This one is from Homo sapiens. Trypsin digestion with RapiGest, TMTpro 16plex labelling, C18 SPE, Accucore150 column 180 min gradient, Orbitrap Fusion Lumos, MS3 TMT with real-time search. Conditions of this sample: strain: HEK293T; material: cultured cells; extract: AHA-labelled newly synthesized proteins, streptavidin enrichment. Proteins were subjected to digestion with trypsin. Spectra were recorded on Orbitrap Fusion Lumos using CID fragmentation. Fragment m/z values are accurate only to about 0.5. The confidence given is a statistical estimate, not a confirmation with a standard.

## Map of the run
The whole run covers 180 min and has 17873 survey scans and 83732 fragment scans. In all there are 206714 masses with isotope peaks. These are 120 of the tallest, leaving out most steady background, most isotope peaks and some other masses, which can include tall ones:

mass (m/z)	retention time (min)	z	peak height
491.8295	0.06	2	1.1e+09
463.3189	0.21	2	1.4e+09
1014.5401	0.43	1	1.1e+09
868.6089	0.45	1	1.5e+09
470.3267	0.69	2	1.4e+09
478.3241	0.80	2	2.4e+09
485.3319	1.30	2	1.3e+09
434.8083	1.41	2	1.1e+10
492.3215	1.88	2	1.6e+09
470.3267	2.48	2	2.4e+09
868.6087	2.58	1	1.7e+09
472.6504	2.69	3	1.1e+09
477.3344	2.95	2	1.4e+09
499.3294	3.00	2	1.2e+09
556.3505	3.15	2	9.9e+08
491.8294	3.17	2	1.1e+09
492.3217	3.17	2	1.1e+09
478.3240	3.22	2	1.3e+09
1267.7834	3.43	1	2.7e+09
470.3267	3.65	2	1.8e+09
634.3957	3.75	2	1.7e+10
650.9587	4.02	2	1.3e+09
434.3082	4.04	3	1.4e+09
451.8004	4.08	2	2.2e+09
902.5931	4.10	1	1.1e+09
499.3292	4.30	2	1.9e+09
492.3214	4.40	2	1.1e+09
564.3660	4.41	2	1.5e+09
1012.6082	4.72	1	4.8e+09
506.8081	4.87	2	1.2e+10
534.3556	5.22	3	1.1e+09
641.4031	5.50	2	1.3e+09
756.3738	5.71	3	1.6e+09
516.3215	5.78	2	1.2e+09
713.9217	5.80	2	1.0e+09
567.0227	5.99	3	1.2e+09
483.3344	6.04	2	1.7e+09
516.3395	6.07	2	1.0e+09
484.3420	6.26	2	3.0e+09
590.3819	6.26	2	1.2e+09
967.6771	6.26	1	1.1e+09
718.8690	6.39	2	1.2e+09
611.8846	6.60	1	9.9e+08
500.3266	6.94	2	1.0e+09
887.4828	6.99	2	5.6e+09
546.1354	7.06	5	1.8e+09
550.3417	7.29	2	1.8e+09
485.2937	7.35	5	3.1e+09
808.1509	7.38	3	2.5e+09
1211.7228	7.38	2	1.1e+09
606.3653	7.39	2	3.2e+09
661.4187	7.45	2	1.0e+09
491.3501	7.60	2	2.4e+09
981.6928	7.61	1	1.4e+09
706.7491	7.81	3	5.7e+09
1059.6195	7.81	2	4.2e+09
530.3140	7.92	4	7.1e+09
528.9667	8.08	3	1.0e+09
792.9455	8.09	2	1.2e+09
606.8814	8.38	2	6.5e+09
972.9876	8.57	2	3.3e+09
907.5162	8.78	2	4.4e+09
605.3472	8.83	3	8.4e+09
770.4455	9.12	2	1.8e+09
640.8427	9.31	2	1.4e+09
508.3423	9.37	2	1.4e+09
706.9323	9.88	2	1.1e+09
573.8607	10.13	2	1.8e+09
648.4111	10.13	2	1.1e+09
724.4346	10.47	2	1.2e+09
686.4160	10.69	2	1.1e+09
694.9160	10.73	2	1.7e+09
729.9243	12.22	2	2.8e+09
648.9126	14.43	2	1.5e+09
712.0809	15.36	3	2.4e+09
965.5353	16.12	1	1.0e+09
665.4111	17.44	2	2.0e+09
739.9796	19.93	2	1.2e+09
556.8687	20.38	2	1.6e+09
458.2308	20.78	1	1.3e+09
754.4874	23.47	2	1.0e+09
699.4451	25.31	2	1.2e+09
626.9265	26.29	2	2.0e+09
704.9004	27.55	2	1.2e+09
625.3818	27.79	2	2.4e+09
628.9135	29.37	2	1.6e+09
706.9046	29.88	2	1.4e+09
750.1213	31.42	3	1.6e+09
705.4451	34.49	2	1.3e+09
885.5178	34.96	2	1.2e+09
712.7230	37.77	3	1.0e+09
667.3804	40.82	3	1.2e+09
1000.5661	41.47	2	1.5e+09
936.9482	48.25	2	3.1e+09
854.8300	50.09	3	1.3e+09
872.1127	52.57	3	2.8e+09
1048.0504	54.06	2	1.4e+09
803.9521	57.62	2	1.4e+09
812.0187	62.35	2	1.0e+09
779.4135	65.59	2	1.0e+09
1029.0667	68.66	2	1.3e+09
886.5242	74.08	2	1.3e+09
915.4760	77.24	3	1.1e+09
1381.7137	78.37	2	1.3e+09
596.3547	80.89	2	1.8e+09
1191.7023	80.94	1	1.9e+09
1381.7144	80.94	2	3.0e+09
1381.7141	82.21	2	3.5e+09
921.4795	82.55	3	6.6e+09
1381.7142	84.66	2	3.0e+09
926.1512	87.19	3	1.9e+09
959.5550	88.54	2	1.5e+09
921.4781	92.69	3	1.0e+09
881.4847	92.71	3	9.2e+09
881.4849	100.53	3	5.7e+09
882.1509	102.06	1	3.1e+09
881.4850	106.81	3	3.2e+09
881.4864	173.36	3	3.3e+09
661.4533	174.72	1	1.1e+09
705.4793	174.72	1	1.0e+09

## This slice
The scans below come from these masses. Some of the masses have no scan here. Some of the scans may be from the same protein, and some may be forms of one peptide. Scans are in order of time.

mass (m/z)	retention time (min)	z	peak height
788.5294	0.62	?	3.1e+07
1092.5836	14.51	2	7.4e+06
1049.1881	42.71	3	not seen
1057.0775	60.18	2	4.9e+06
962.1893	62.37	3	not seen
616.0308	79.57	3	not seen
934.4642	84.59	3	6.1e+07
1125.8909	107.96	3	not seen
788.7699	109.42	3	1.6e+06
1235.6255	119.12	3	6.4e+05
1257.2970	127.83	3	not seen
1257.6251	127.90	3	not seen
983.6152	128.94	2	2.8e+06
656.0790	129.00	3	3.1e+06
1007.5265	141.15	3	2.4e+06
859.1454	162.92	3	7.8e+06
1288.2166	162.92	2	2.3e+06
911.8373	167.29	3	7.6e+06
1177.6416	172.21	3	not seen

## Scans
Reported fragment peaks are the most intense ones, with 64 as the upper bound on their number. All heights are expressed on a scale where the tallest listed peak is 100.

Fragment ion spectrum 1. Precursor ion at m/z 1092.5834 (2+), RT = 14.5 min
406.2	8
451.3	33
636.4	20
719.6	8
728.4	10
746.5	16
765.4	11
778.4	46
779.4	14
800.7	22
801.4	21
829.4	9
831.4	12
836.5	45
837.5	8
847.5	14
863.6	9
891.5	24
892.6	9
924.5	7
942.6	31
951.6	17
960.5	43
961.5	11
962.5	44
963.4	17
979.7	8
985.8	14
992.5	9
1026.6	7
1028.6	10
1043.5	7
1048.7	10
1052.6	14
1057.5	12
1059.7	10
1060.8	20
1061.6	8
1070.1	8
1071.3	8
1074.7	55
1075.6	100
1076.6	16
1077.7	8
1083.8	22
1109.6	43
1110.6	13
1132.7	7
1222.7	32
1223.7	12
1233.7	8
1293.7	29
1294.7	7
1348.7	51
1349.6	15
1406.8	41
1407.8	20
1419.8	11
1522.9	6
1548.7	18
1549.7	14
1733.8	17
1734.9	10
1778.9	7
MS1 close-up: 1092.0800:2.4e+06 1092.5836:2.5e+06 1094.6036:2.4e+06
Proposed peptide: [TMTpro]-TEQDLALGTDAEGQK[TMTpro]
P(correct): 99%
Protein: Syntaxin-binding protein 3 (STXBP3, O00186)
Assigned peaks:
1075.6 b7
1348.7 b10
778.4 b4
836.5 y5
962.5 b6
1109.6 y8
1406.8 y11
451.3 y1
1222.7 y9
1293.7 y10
891.5 b5
1083.8 prec-H2O 2+
1407.8 y11 13C
636.4 y3
1548.7 b12
963.4 b6 13C
1733.8 b14
951.6 y6
1076.6 b7 13C
1349.6 b10 13C
779.4 b4 13C
1549.7 b12 13C
1052.6 y7
1110.6 y8 13C
1223.7 y9 13C
1419.8 b11
765.4 y4
1734.9 b14 13C
892.6 b5 13C
863.6 a5
406.2 b1
837.5 y5 13C
1233.7 b9
1132.7 b8
1294.7 y10 13C
1778.9 y14

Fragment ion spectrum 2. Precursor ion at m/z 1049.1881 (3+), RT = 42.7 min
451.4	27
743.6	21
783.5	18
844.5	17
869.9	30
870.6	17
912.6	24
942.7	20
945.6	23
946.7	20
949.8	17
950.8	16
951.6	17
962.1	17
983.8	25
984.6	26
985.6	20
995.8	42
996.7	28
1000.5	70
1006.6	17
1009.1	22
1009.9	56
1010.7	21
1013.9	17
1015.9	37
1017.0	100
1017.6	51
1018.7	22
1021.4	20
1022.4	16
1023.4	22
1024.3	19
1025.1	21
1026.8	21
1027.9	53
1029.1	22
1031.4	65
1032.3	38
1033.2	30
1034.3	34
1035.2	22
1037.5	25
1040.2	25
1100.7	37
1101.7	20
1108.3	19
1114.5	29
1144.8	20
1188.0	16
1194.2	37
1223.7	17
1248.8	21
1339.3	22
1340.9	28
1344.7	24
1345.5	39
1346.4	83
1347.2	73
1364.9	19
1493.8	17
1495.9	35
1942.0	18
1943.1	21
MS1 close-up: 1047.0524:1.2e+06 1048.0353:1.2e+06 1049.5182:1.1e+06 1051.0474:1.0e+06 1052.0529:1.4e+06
Proposed peptide: [TMTpro]-ILLVDSPGM[Oxidation]GNADDEQQEEGTSSK[TMTpro] via the M+1 peak
P(correct): 50%
Protein: General transcription factor 3C polypeptide 4 (GTF3C4, Q9UKN8), if the peptide is right
Assigned peaks:
1100.7 y18 2+
451.4 y1
912.6 y6
945.6 b6
1023.4 y16 2+
743.6 b4
1108.3 b18-H2O 2+
783.5 y5
949.8 y15 2+

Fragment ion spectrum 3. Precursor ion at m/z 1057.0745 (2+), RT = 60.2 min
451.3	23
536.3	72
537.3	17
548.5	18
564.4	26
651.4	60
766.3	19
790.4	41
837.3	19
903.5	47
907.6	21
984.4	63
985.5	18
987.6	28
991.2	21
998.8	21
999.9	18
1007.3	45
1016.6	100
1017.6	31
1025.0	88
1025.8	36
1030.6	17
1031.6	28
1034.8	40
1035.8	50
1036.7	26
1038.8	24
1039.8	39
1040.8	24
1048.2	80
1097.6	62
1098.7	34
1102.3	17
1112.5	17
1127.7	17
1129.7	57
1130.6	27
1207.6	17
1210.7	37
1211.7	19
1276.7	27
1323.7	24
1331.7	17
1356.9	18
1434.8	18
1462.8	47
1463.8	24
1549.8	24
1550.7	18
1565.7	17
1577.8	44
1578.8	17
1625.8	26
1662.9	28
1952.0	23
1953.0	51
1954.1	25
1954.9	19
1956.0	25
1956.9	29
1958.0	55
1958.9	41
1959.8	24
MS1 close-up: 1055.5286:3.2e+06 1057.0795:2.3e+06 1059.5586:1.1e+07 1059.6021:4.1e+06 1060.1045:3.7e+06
Proposed peptide: [TMTpro]-ESLETENVLDDIK[TMTpro]
P(correct): 55%
Protein: DNA endonuclease RBBP8 (RBBP8, Q99708), if the peptide is right
Assigned peaks:
1048.2 prec-H2O 2+
1662.9 b12
564.4 y2
1549.8 b11
451.3 y1
907.6 y5
1550.7 b11 13C
1434.8 b10

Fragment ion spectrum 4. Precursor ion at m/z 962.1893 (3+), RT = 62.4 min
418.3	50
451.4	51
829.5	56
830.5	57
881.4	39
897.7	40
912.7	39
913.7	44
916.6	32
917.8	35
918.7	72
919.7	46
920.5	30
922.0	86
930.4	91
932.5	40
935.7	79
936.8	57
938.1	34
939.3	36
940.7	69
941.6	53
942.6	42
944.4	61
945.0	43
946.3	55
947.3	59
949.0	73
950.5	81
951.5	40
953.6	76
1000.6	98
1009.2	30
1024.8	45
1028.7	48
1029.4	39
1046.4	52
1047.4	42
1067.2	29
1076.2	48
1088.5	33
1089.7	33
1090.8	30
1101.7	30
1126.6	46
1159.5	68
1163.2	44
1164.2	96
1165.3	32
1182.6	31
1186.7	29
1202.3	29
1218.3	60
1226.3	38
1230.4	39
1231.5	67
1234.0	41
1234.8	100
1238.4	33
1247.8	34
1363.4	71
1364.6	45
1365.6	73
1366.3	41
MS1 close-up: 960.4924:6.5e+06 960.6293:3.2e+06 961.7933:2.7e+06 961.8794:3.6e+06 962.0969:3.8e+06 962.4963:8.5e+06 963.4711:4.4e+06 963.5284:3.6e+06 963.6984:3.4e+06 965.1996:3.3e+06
Proposed peptide: [TMTpro]-LPISDSPPDTQEIHVIEQEK[TMTpro] via the M+1 peak
P(correct): 85%
Protein: Protein ELYS (AHCTF1, Q8WYP5)
Assigned peaks:
950.5 y5
935.7 y13 2+
830.5 b5
829.5 y11 2+
451.4 y1
418.3 b1
1234.0 y19 2+
951.5 y5 13C
1088.5 b17 2+
1186.7 y7

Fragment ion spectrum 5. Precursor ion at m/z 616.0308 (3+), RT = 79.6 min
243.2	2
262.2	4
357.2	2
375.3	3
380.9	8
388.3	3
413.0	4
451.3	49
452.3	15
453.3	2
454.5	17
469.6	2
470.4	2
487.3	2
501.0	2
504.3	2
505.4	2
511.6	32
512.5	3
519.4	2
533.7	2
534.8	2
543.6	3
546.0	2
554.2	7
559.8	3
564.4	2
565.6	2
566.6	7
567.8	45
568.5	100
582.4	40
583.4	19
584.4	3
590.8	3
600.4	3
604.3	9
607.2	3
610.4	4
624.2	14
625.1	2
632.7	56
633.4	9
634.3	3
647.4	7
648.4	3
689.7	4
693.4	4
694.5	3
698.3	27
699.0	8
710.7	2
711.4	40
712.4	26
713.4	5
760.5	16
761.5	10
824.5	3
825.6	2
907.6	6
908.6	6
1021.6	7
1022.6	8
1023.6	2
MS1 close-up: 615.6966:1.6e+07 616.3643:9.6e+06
Proposed peptide: [TMTpro]-YLPFVPSRMK[TMTpro]
P(correct): 75%
Protein: Fibromodulin (FMOD, Q06828), if the peptide is right
Assigned peaks:
632.7 b8 2+
451.3 y1
582.4 y2
511.6 y6 2+ or b6 2+
698.3 b9 2+
583.4 y2 13C
452.3 y1 13C

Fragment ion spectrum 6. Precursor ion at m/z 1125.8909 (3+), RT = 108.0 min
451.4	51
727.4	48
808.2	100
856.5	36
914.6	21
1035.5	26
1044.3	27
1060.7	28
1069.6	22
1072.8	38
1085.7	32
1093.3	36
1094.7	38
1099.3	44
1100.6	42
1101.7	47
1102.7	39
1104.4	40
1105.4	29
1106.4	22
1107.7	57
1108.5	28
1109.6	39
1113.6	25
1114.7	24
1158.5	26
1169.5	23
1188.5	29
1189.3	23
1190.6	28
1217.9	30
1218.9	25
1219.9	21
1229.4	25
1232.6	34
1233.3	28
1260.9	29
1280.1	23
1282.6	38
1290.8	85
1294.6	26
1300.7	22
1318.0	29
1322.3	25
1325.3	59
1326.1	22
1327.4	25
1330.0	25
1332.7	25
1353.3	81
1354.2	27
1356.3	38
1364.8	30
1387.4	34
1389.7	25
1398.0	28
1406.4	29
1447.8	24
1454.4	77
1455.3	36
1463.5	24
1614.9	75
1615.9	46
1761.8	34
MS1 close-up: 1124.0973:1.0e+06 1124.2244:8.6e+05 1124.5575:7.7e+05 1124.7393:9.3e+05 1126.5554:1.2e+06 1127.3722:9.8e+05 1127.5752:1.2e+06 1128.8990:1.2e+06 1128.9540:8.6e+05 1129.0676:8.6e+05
Proposed peptide: [TMTpro]-EYYIQLESGQVPVYAVTFQEPENDPR
P(correct): 90%
Protein: Protein ELYS (AHCTF1, Q8WYP5)
Assigned peaks:
1614.9 b11
1325.3 b20 2+
727.4 y6
1615.9 b11 13C
1072.8 b16 2+
856.5 y7
1232.6 y10
1761.8 y15
1364.8 b21-H2O 2+
1188.5 y21 2+
1260.9 b19 2+
1113.6 y9-H2O

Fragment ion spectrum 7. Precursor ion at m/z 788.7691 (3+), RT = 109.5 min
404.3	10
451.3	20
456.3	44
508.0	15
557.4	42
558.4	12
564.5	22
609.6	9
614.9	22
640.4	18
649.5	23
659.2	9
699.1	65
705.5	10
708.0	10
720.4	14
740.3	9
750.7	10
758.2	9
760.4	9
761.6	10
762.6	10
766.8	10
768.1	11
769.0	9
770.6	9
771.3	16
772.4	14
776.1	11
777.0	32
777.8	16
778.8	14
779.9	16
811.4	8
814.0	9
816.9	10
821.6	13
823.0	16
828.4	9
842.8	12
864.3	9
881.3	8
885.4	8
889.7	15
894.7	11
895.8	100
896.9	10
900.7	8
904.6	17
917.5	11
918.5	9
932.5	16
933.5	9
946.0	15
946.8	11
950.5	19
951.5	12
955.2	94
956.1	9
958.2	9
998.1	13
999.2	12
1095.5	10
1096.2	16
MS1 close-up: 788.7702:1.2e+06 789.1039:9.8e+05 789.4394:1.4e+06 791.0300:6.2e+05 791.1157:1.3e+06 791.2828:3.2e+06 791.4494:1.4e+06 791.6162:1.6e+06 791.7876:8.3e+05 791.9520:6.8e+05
Proposed peptide: [TMTpro]-VPVLDEGLTSVETYTPAIR
P(correct): 90%
Protein: Protein ELYS (AHCTF1, Q8WYP5)
Assigned peaks:
895.8 b14-H2O 2+
955.2 b15 2+
699.1 b11-H2O 2+
456.3 y4
557.4 y5
614.9 b9 2+
950.5 y8
904.6 b14 2+
932.5 y17 2+ or y8-H2O
823.0 b13 2+
720.4 y6
821.6 y7
558.4 y5 13C
951.5 y8 13C
404.3 b1
708.0 b11 2+

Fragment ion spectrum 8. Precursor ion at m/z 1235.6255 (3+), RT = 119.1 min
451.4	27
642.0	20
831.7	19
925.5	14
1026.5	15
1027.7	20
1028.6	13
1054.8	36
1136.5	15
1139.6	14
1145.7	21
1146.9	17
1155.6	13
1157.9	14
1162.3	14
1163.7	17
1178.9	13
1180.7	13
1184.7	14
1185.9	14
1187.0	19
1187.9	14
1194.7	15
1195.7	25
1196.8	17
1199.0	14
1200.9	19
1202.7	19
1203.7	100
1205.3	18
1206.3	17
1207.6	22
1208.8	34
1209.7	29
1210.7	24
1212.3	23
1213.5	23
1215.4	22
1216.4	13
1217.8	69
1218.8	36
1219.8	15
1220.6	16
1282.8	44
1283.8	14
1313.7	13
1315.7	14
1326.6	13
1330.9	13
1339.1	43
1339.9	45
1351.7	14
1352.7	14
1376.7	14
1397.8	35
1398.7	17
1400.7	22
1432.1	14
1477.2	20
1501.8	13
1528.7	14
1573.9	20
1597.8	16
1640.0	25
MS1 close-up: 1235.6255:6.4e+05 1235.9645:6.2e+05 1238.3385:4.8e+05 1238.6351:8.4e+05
Proposed peptide: [TMTpro]-SLQNNQDVSFENIQWSIDPGADLSQYK[TMTpro]
P(correct): 60%
Protein: DNA endonuclease RBBP8 (RBBP8, Q99708), if the peptide is right
Assigned peaks:
1203.7 b8
1282.8 y9
1054.8 b15 2+
1397.8 y10
451.4 y1
1212.3 b18 2+
1145.7 b17-H2O 2+
642.0 y9 2+
1398.7 y10 13C
1597.8 y12
1185.9 y8
1315.7 b21-H2O 2+
1283.8 y9 13C

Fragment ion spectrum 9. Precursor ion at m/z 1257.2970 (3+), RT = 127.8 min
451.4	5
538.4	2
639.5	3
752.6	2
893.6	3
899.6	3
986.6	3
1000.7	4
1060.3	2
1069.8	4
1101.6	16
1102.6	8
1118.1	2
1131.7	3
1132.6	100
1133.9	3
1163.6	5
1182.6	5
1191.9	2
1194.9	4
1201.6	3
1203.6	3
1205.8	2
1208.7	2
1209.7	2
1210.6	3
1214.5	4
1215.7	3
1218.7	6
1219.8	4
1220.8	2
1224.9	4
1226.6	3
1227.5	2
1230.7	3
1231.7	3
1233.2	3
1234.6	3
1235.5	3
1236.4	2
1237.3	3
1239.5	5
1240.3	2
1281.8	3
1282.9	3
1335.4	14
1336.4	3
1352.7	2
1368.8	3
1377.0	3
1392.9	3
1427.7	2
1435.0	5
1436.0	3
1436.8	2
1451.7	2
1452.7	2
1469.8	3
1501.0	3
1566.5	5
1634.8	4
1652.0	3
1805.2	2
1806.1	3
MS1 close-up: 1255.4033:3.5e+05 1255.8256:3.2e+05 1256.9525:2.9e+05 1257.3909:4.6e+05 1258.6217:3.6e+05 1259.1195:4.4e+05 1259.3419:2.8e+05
Proposed peptide: [TMTpro]-FGNSEFDPPGPNVATTTVSDDVSMTFITSK[TMTpro]
P(correct): 90%
Protein: Eukaryotic translation initiation factor 3 subunit G (EIF3G, O75821)
Assigned peaks:
1101.6 b7
1335.4 y23 2+
1102.6 b7 13C
1218.7 y8
451.4 y1
1634.8 y12
1000.7 y6
1219.8 y8 13C
899.6 y5
986.6 b6
639.5 y3
1392.9 y24 2+
1131.7 y7
1352.7 b10
1209.7 y20 2+
538.4 y2
752.6 y4

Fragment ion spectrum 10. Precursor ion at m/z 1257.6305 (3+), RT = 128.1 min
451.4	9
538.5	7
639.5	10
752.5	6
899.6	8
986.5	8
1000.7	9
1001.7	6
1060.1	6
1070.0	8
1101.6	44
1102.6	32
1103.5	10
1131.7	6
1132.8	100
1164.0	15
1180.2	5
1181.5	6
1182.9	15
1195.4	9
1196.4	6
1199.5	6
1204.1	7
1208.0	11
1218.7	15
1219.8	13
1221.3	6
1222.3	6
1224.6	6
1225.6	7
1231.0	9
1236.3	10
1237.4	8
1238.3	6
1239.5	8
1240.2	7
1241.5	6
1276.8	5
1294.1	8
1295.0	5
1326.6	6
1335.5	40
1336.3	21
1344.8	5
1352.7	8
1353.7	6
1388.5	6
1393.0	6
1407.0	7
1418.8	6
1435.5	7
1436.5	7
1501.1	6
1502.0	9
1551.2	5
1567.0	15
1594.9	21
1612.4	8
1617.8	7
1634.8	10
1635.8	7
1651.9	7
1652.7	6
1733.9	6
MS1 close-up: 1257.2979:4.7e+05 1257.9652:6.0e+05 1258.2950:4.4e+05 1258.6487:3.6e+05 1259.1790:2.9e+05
Proposed peptide: [TMTpro]-FGNSEFDPPGPNVATTTVSDDVSMTFITSK[TMTpro] via the M+1 peak
P(correct): 45%
Also possible: [TMTpro]-FGNSEFDPPGPN[Deamidated]VATTTVSDDVSMTFITSK[TMTpro], probability 25%; [TMTpro]-FGN[Deamidated]SEFDPPGPNVATTTVSDDVSMTFITSK[TMTpro], probability 10%
Protein: Eukaryotic translation initiation factor 3 subunit G (EIF3G, O75821), if the peptide is right
Assigned peaks (best match):
1101.6 b7
1335.5 y23 2+
1102.6 b7 13C
1218.7 y8
1219.8 y8 13C
1634.8 y12
639.5 y3
451.4 y1
1000.7 y6
986.5 b6
899.6 y5
1352.7 b10
1635.8 y12 13C
538.5 y2
1617.8 y12-NH3
1001.7 y6 13C
1131.7 y7
1393.0 y24 2+
752.5 y4
1353.7 b10 13C
1181.5 b8-NH3
1276.8 b22 2+

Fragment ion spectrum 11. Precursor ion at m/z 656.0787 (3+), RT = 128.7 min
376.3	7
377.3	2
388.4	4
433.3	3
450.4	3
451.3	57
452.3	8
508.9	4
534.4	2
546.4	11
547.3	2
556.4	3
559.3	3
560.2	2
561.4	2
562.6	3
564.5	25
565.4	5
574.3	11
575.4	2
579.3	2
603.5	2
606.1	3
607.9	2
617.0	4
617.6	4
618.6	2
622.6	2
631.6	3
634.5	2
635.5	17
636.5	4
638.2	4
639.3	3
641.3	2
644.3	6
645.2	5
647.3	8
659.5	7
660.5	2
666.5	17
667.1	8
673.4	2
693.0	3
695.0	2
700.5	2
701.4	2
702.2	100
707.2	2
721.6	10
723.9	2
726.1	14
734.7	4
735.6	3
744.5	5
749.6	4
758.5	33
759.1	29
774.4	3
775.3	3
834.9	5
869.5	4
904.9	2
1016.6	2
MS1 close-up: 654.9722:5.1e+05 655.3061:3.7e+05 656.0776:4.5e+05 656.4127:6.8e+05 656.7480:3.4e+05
Proposed peptide: [TMTpro]-QLIPIFTDVALK[TMTpro]
P(correct): 99%
Protein: General transcription factor 3C polypeptide 4 (GTF3C4, Q9UKN8)
Assigned peaks:
702.2 b10 2+
451.3 y1
758.5 b11 2+
564.5 y2
666.5 b9 2+
635.5 y3
546.4 b2
452.3 y1 13C
659.5 b3
565.4 y2 13C
734.7 y4
636.5 y3 13C
869.5 b5
606.1 y8 2+
631.6 a3
660.5 b3 13C
547.3 b2 13C
1016.6 b6

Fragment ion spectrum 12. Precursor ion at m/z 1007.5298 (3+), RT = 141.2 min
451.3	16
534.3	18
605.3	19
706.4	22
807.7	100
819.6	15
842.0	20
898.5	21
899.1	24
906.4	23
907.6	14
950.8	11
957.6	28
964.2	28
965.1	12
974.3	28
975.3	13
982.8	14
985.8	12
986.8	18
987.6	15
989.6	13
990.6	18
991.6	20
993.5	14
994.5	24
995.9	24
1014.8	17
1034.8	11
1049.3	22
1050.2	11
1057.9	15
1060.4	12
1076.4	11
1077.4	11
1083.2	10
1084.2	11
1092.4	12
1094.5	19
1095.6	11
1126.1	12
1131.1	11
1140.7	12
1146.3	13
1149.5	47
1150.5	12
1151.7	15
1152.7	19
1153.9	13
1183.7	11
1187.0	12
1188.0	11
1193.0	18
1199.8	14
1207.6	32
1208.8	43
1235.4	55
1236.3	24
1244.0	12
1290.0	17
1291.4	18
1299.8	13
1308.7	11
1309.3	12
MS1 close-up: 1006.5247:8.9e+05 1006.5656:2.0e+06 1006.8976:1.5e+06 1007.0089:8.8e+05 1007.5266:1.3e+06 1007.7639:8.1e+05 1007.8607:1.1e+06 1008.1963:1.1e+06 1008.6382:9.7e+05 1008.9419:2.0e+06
Proposed peptide: [TMTpro]-NVPNTALTALENASILTSSLTAEDDR
P(correct): 99%
Protein: Serine/threonine-protein kinase Nek3 (NEK3, P51956)
Assigned peaks:
807.7 b13 2+
1235.4 b22-H2O 2+
1149.5 b20-H2O 2+
1208.8 b21 2+
1207.6 y11
964.2 b16 2+
906.4 y8
1049.3 b18-H2O 2+
706.4 y6
605.3 y5
1094.5 y10
534.3 y4
1014.8 b17 2+
819.6 y7
993.5 y9
1199.8 b21-H2O 2+
1299.8 b10
1095.6 y10 13C
1308.7 b23 2+

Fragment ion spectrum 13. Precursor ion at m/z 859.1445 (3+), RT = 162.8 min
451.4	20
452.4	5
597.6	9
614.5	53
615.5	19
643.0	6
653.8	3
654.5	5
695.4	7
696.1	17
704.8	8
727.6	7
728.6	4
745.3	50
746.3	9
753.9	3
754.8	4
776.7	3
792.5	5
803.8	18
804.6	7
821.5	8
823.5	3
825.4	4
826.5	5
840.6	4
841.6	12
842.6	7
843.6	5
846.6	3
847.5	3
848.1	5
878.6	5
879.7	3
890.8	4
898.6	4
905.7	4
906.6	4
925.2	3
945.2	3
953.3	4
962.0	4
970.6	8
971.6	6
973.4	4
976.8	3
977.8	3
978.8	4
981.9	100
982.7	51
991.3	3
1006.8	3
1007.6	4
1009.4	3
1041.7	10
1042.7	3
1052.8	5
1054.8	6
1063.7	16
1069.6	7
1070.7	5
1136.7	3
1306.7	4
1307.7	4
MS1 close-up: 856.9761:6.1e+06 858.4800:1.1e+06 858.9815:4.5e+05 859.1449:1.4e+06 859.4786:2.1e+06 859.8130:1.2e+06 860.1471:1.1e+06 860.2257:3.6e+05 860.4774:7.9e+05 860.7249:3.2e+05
Proposed peptide: [TMTpro]-MTDLLEEGITVVENIYK[TMTpro]
P(correct): 99%
Protein: Syntaxin-binding protein 3 (STXBP3, O00186)
Assigned peaks:
981.9 b15 2+
614.5 y2
745.3 b11-H2O 2+
451.4 y1
615.5 y2 13C
803.8 b12 2+
841.6 y4
597.6 b8 2+
704.8 b10 2+
970.6 y5
1069.6 y6
727.6 y3
842.6 y4 13C
971.6 y5 13C
452.4 y1 13C
878.6 b5
728.6 y3 13C
1007.6 b6
1306.7 b9
753.9 b11 2+
925.2 b14 2+
1136.7 b7

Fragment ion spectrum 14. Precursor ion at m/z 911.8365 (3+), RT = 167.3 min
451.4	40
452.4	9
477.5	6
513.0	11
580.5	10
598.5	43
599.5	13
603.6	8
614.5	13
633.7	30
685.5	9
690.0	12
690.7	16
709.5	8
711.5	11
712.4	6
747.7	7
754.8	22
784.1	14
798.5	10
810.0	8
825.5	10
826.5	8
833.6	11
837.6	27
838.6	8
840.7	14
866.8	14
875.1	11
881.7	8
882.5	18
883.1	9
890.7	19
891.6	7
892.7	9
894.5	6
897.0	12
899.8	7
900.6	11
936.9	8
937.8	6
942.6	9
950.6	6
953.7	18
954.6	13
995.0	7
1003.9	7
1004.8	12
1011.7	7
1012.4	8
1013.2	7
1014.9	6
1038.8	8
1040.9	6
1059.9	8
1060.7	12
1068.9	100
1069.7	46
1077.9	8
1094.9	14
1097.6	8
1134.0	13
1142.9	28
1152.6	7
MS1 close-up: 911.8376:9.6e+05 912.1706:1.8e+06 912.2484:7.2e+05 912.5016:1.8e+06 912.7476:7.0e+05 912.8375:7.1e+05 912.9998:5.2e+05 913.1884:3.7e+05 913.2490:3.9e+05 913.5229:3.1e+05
Proposed peptide: [TMTpro]-TFEEAAAQLLESSVQNLFK[TMTpro]
P(correct): 90%
Protein: General transcription factor 3C polypeptide 4 (GTF3C4, Q9UKN8)
Assigned peaks:
1068.9 b17 2+
598.5 y2
451.4 y1
633.7 b9 2+
953.7 y5
954.6 y5 13C
599.5 y2 13C
690.0 b10 2+
711.5 y3
580.5 y2-H2O
825.5 y4
452.4 y1 13C
1152.6 b8
712.4 y3 13C

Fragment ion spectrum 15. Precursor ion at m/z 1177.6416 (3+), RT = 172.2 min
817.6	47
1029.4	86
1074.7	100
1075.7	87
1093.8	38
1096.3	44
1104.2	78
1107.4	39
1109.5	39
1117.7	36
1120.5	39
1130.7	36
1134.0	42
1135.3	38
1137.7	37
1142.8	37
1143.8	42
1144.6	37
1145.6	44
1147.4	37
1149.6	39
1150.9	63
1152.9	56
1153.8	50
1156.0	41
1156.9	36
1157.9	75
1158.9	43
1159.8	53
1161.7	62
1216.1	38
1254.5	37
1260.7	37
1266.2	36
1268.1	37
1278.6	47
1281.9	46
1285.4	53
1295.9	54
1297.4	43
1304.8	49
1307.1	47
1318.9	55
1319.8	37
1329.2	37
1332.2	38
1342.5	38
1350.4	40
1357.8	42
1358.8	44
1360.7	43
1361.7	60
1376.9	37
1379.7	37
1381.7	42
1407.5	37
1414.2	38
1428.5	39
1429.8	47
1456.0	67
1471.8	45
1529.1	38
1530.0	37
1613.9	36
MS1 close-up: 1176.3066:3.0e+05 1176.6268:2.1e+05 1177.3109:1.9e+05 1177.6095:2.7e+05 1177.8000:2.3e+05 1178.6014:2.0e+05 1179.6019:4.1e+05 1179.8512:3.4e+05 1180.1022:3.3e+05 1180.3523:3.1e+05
Proposed peptide: [TMTpro]-AQVTSGLLPFPEVTLQ[Deamidated]ALGEDEITLESVLR
P(correct): 30%
Also possible: [TMTpro]-AQ[Deamidated]VTSGLLPFPEVTLQALGEDEITLESVLR, probability 15%; [TMTpro]-AQVTSGLLPFPEVTLQALGEDEITLESVLR via the M+1 peak, probability 5%
A deamidated peptide is hard to tell from a heavier isotope of the unmodified one.
Protein: Protein ELYS (AHCTF1, Q8WYP5), if the peptide is right
Assigned peaks (best match):
1074.7 b8
1318.9 b10
817.6 y7
1360.7 y12
1357.8 b23 2+
1107.4 y20 2+
1342.5 y24 2+
1319.8 b10 13C

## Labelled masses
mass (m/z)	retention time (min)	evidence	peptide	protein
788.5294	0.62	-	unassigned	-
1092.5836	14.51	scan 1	[TMTpro]-TEQDLALGTDAEGQK[TMTpro]	STXBP3
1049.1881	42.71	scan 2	[TMTpro]-ILLVDSPGM[Oxidation]GNADDEQQEEGTSSK[TMTpro] via the M+1 peak (uncertain)	GTF3C4, if the peptide is right
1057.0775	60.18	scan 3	[TMTpro]-ESLETENVLDDIK[TMTpro] (uncertain)	RBBP8, if the peptide is right
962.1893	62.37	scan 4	[TMTpro]-LPISDSPPDTQEIHVIEQEK[TMTpro] via the M+1 peak	AHCTF1
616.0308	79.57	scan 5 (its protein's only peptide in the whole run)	[TMTpro]-YLPFVPSRMK[TMTpro] (uncertain)	FMOD, if the peptide is right (rests on one peptide)
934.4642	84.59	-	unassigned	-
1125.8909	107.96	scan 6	[TMTpro]-EYYIQLESGQVPVYAVTFQEPENDPR	AHCTF1
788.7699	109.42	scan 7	[TMTpro]-VPVLDEGLTSVETYTPAIR	AHCTF1
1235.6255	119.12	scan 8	[TMTpro]-SLQNNQDVSFENIQWSIDPGADLSQYK[TMTpro] (uncertain)	RBBP8, if the peptide is right
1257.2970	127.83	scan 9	[TMTpro]-FGNSEFDPPGPNVATTTVSDDVSMTFITSK[TMTpro]	EIF3G
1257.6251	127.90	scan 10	[TMTpro]-FGNSEFDPPGPNVATTTVSDDVSMTFITSK[TMTpro] via the M+1 peak (only a guess)	EIF3G, if the peptide is right
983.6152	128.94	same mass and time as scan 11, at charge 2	[TMTpro]-QLIPIFTDVALK[TMTpro]	GTF3C4
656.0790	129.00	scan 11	[TMTpro]-QLIPIFTDVALK[TMTpro]	GTF3C4
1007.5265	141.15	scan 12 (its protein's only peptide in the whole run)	[TMTpro]-NVPNTALTALENASILTSSLTAEDDR	NEK3 (rests on one peptide)
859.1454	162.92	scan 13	[TMTpro]-MTDLLEEGITVVENIYK[TMTpro]	STXBP3
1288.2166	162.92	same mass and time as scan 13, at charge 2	[TMTpro]-MTDLLEEGITVVENIYK[TMTpro]	STXBP3
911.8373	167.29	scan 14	[TMTpro]-TFEEAAAQLLESSVQNLFK[TMTpro]	GTF3C4
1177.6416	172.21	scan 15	[TMTpro]-AQVTSGLLPFPEVTLQ[Deamidated]ALGEDEITLESVLR (only a guess)	AHCTF1, if the peptide is right

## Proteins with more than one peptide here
- Scans 1 and 13: 2 peptides of Syntaxin-binding protein 3 (STXBP3, O00186). These scans cover residues 51-67 and 368-382 of its 592 residues.
- Scans 4, 6 and 7: 3 peptides of Protein ELYS (AHCTF1, Q8WYP5). These scans cover residues 255-280, 1428-1446 and 1508-1527 of its 2266 residues. Scan 15 may belong here too.
- Scans 11 and 14: 2 peptides of General transcription factor 3C polypeptide 4 (GTF3C4, Q9UKN8). These scans cover residues 449-460 and 517-535 of its 822 residues. Scan 2 may belong here too.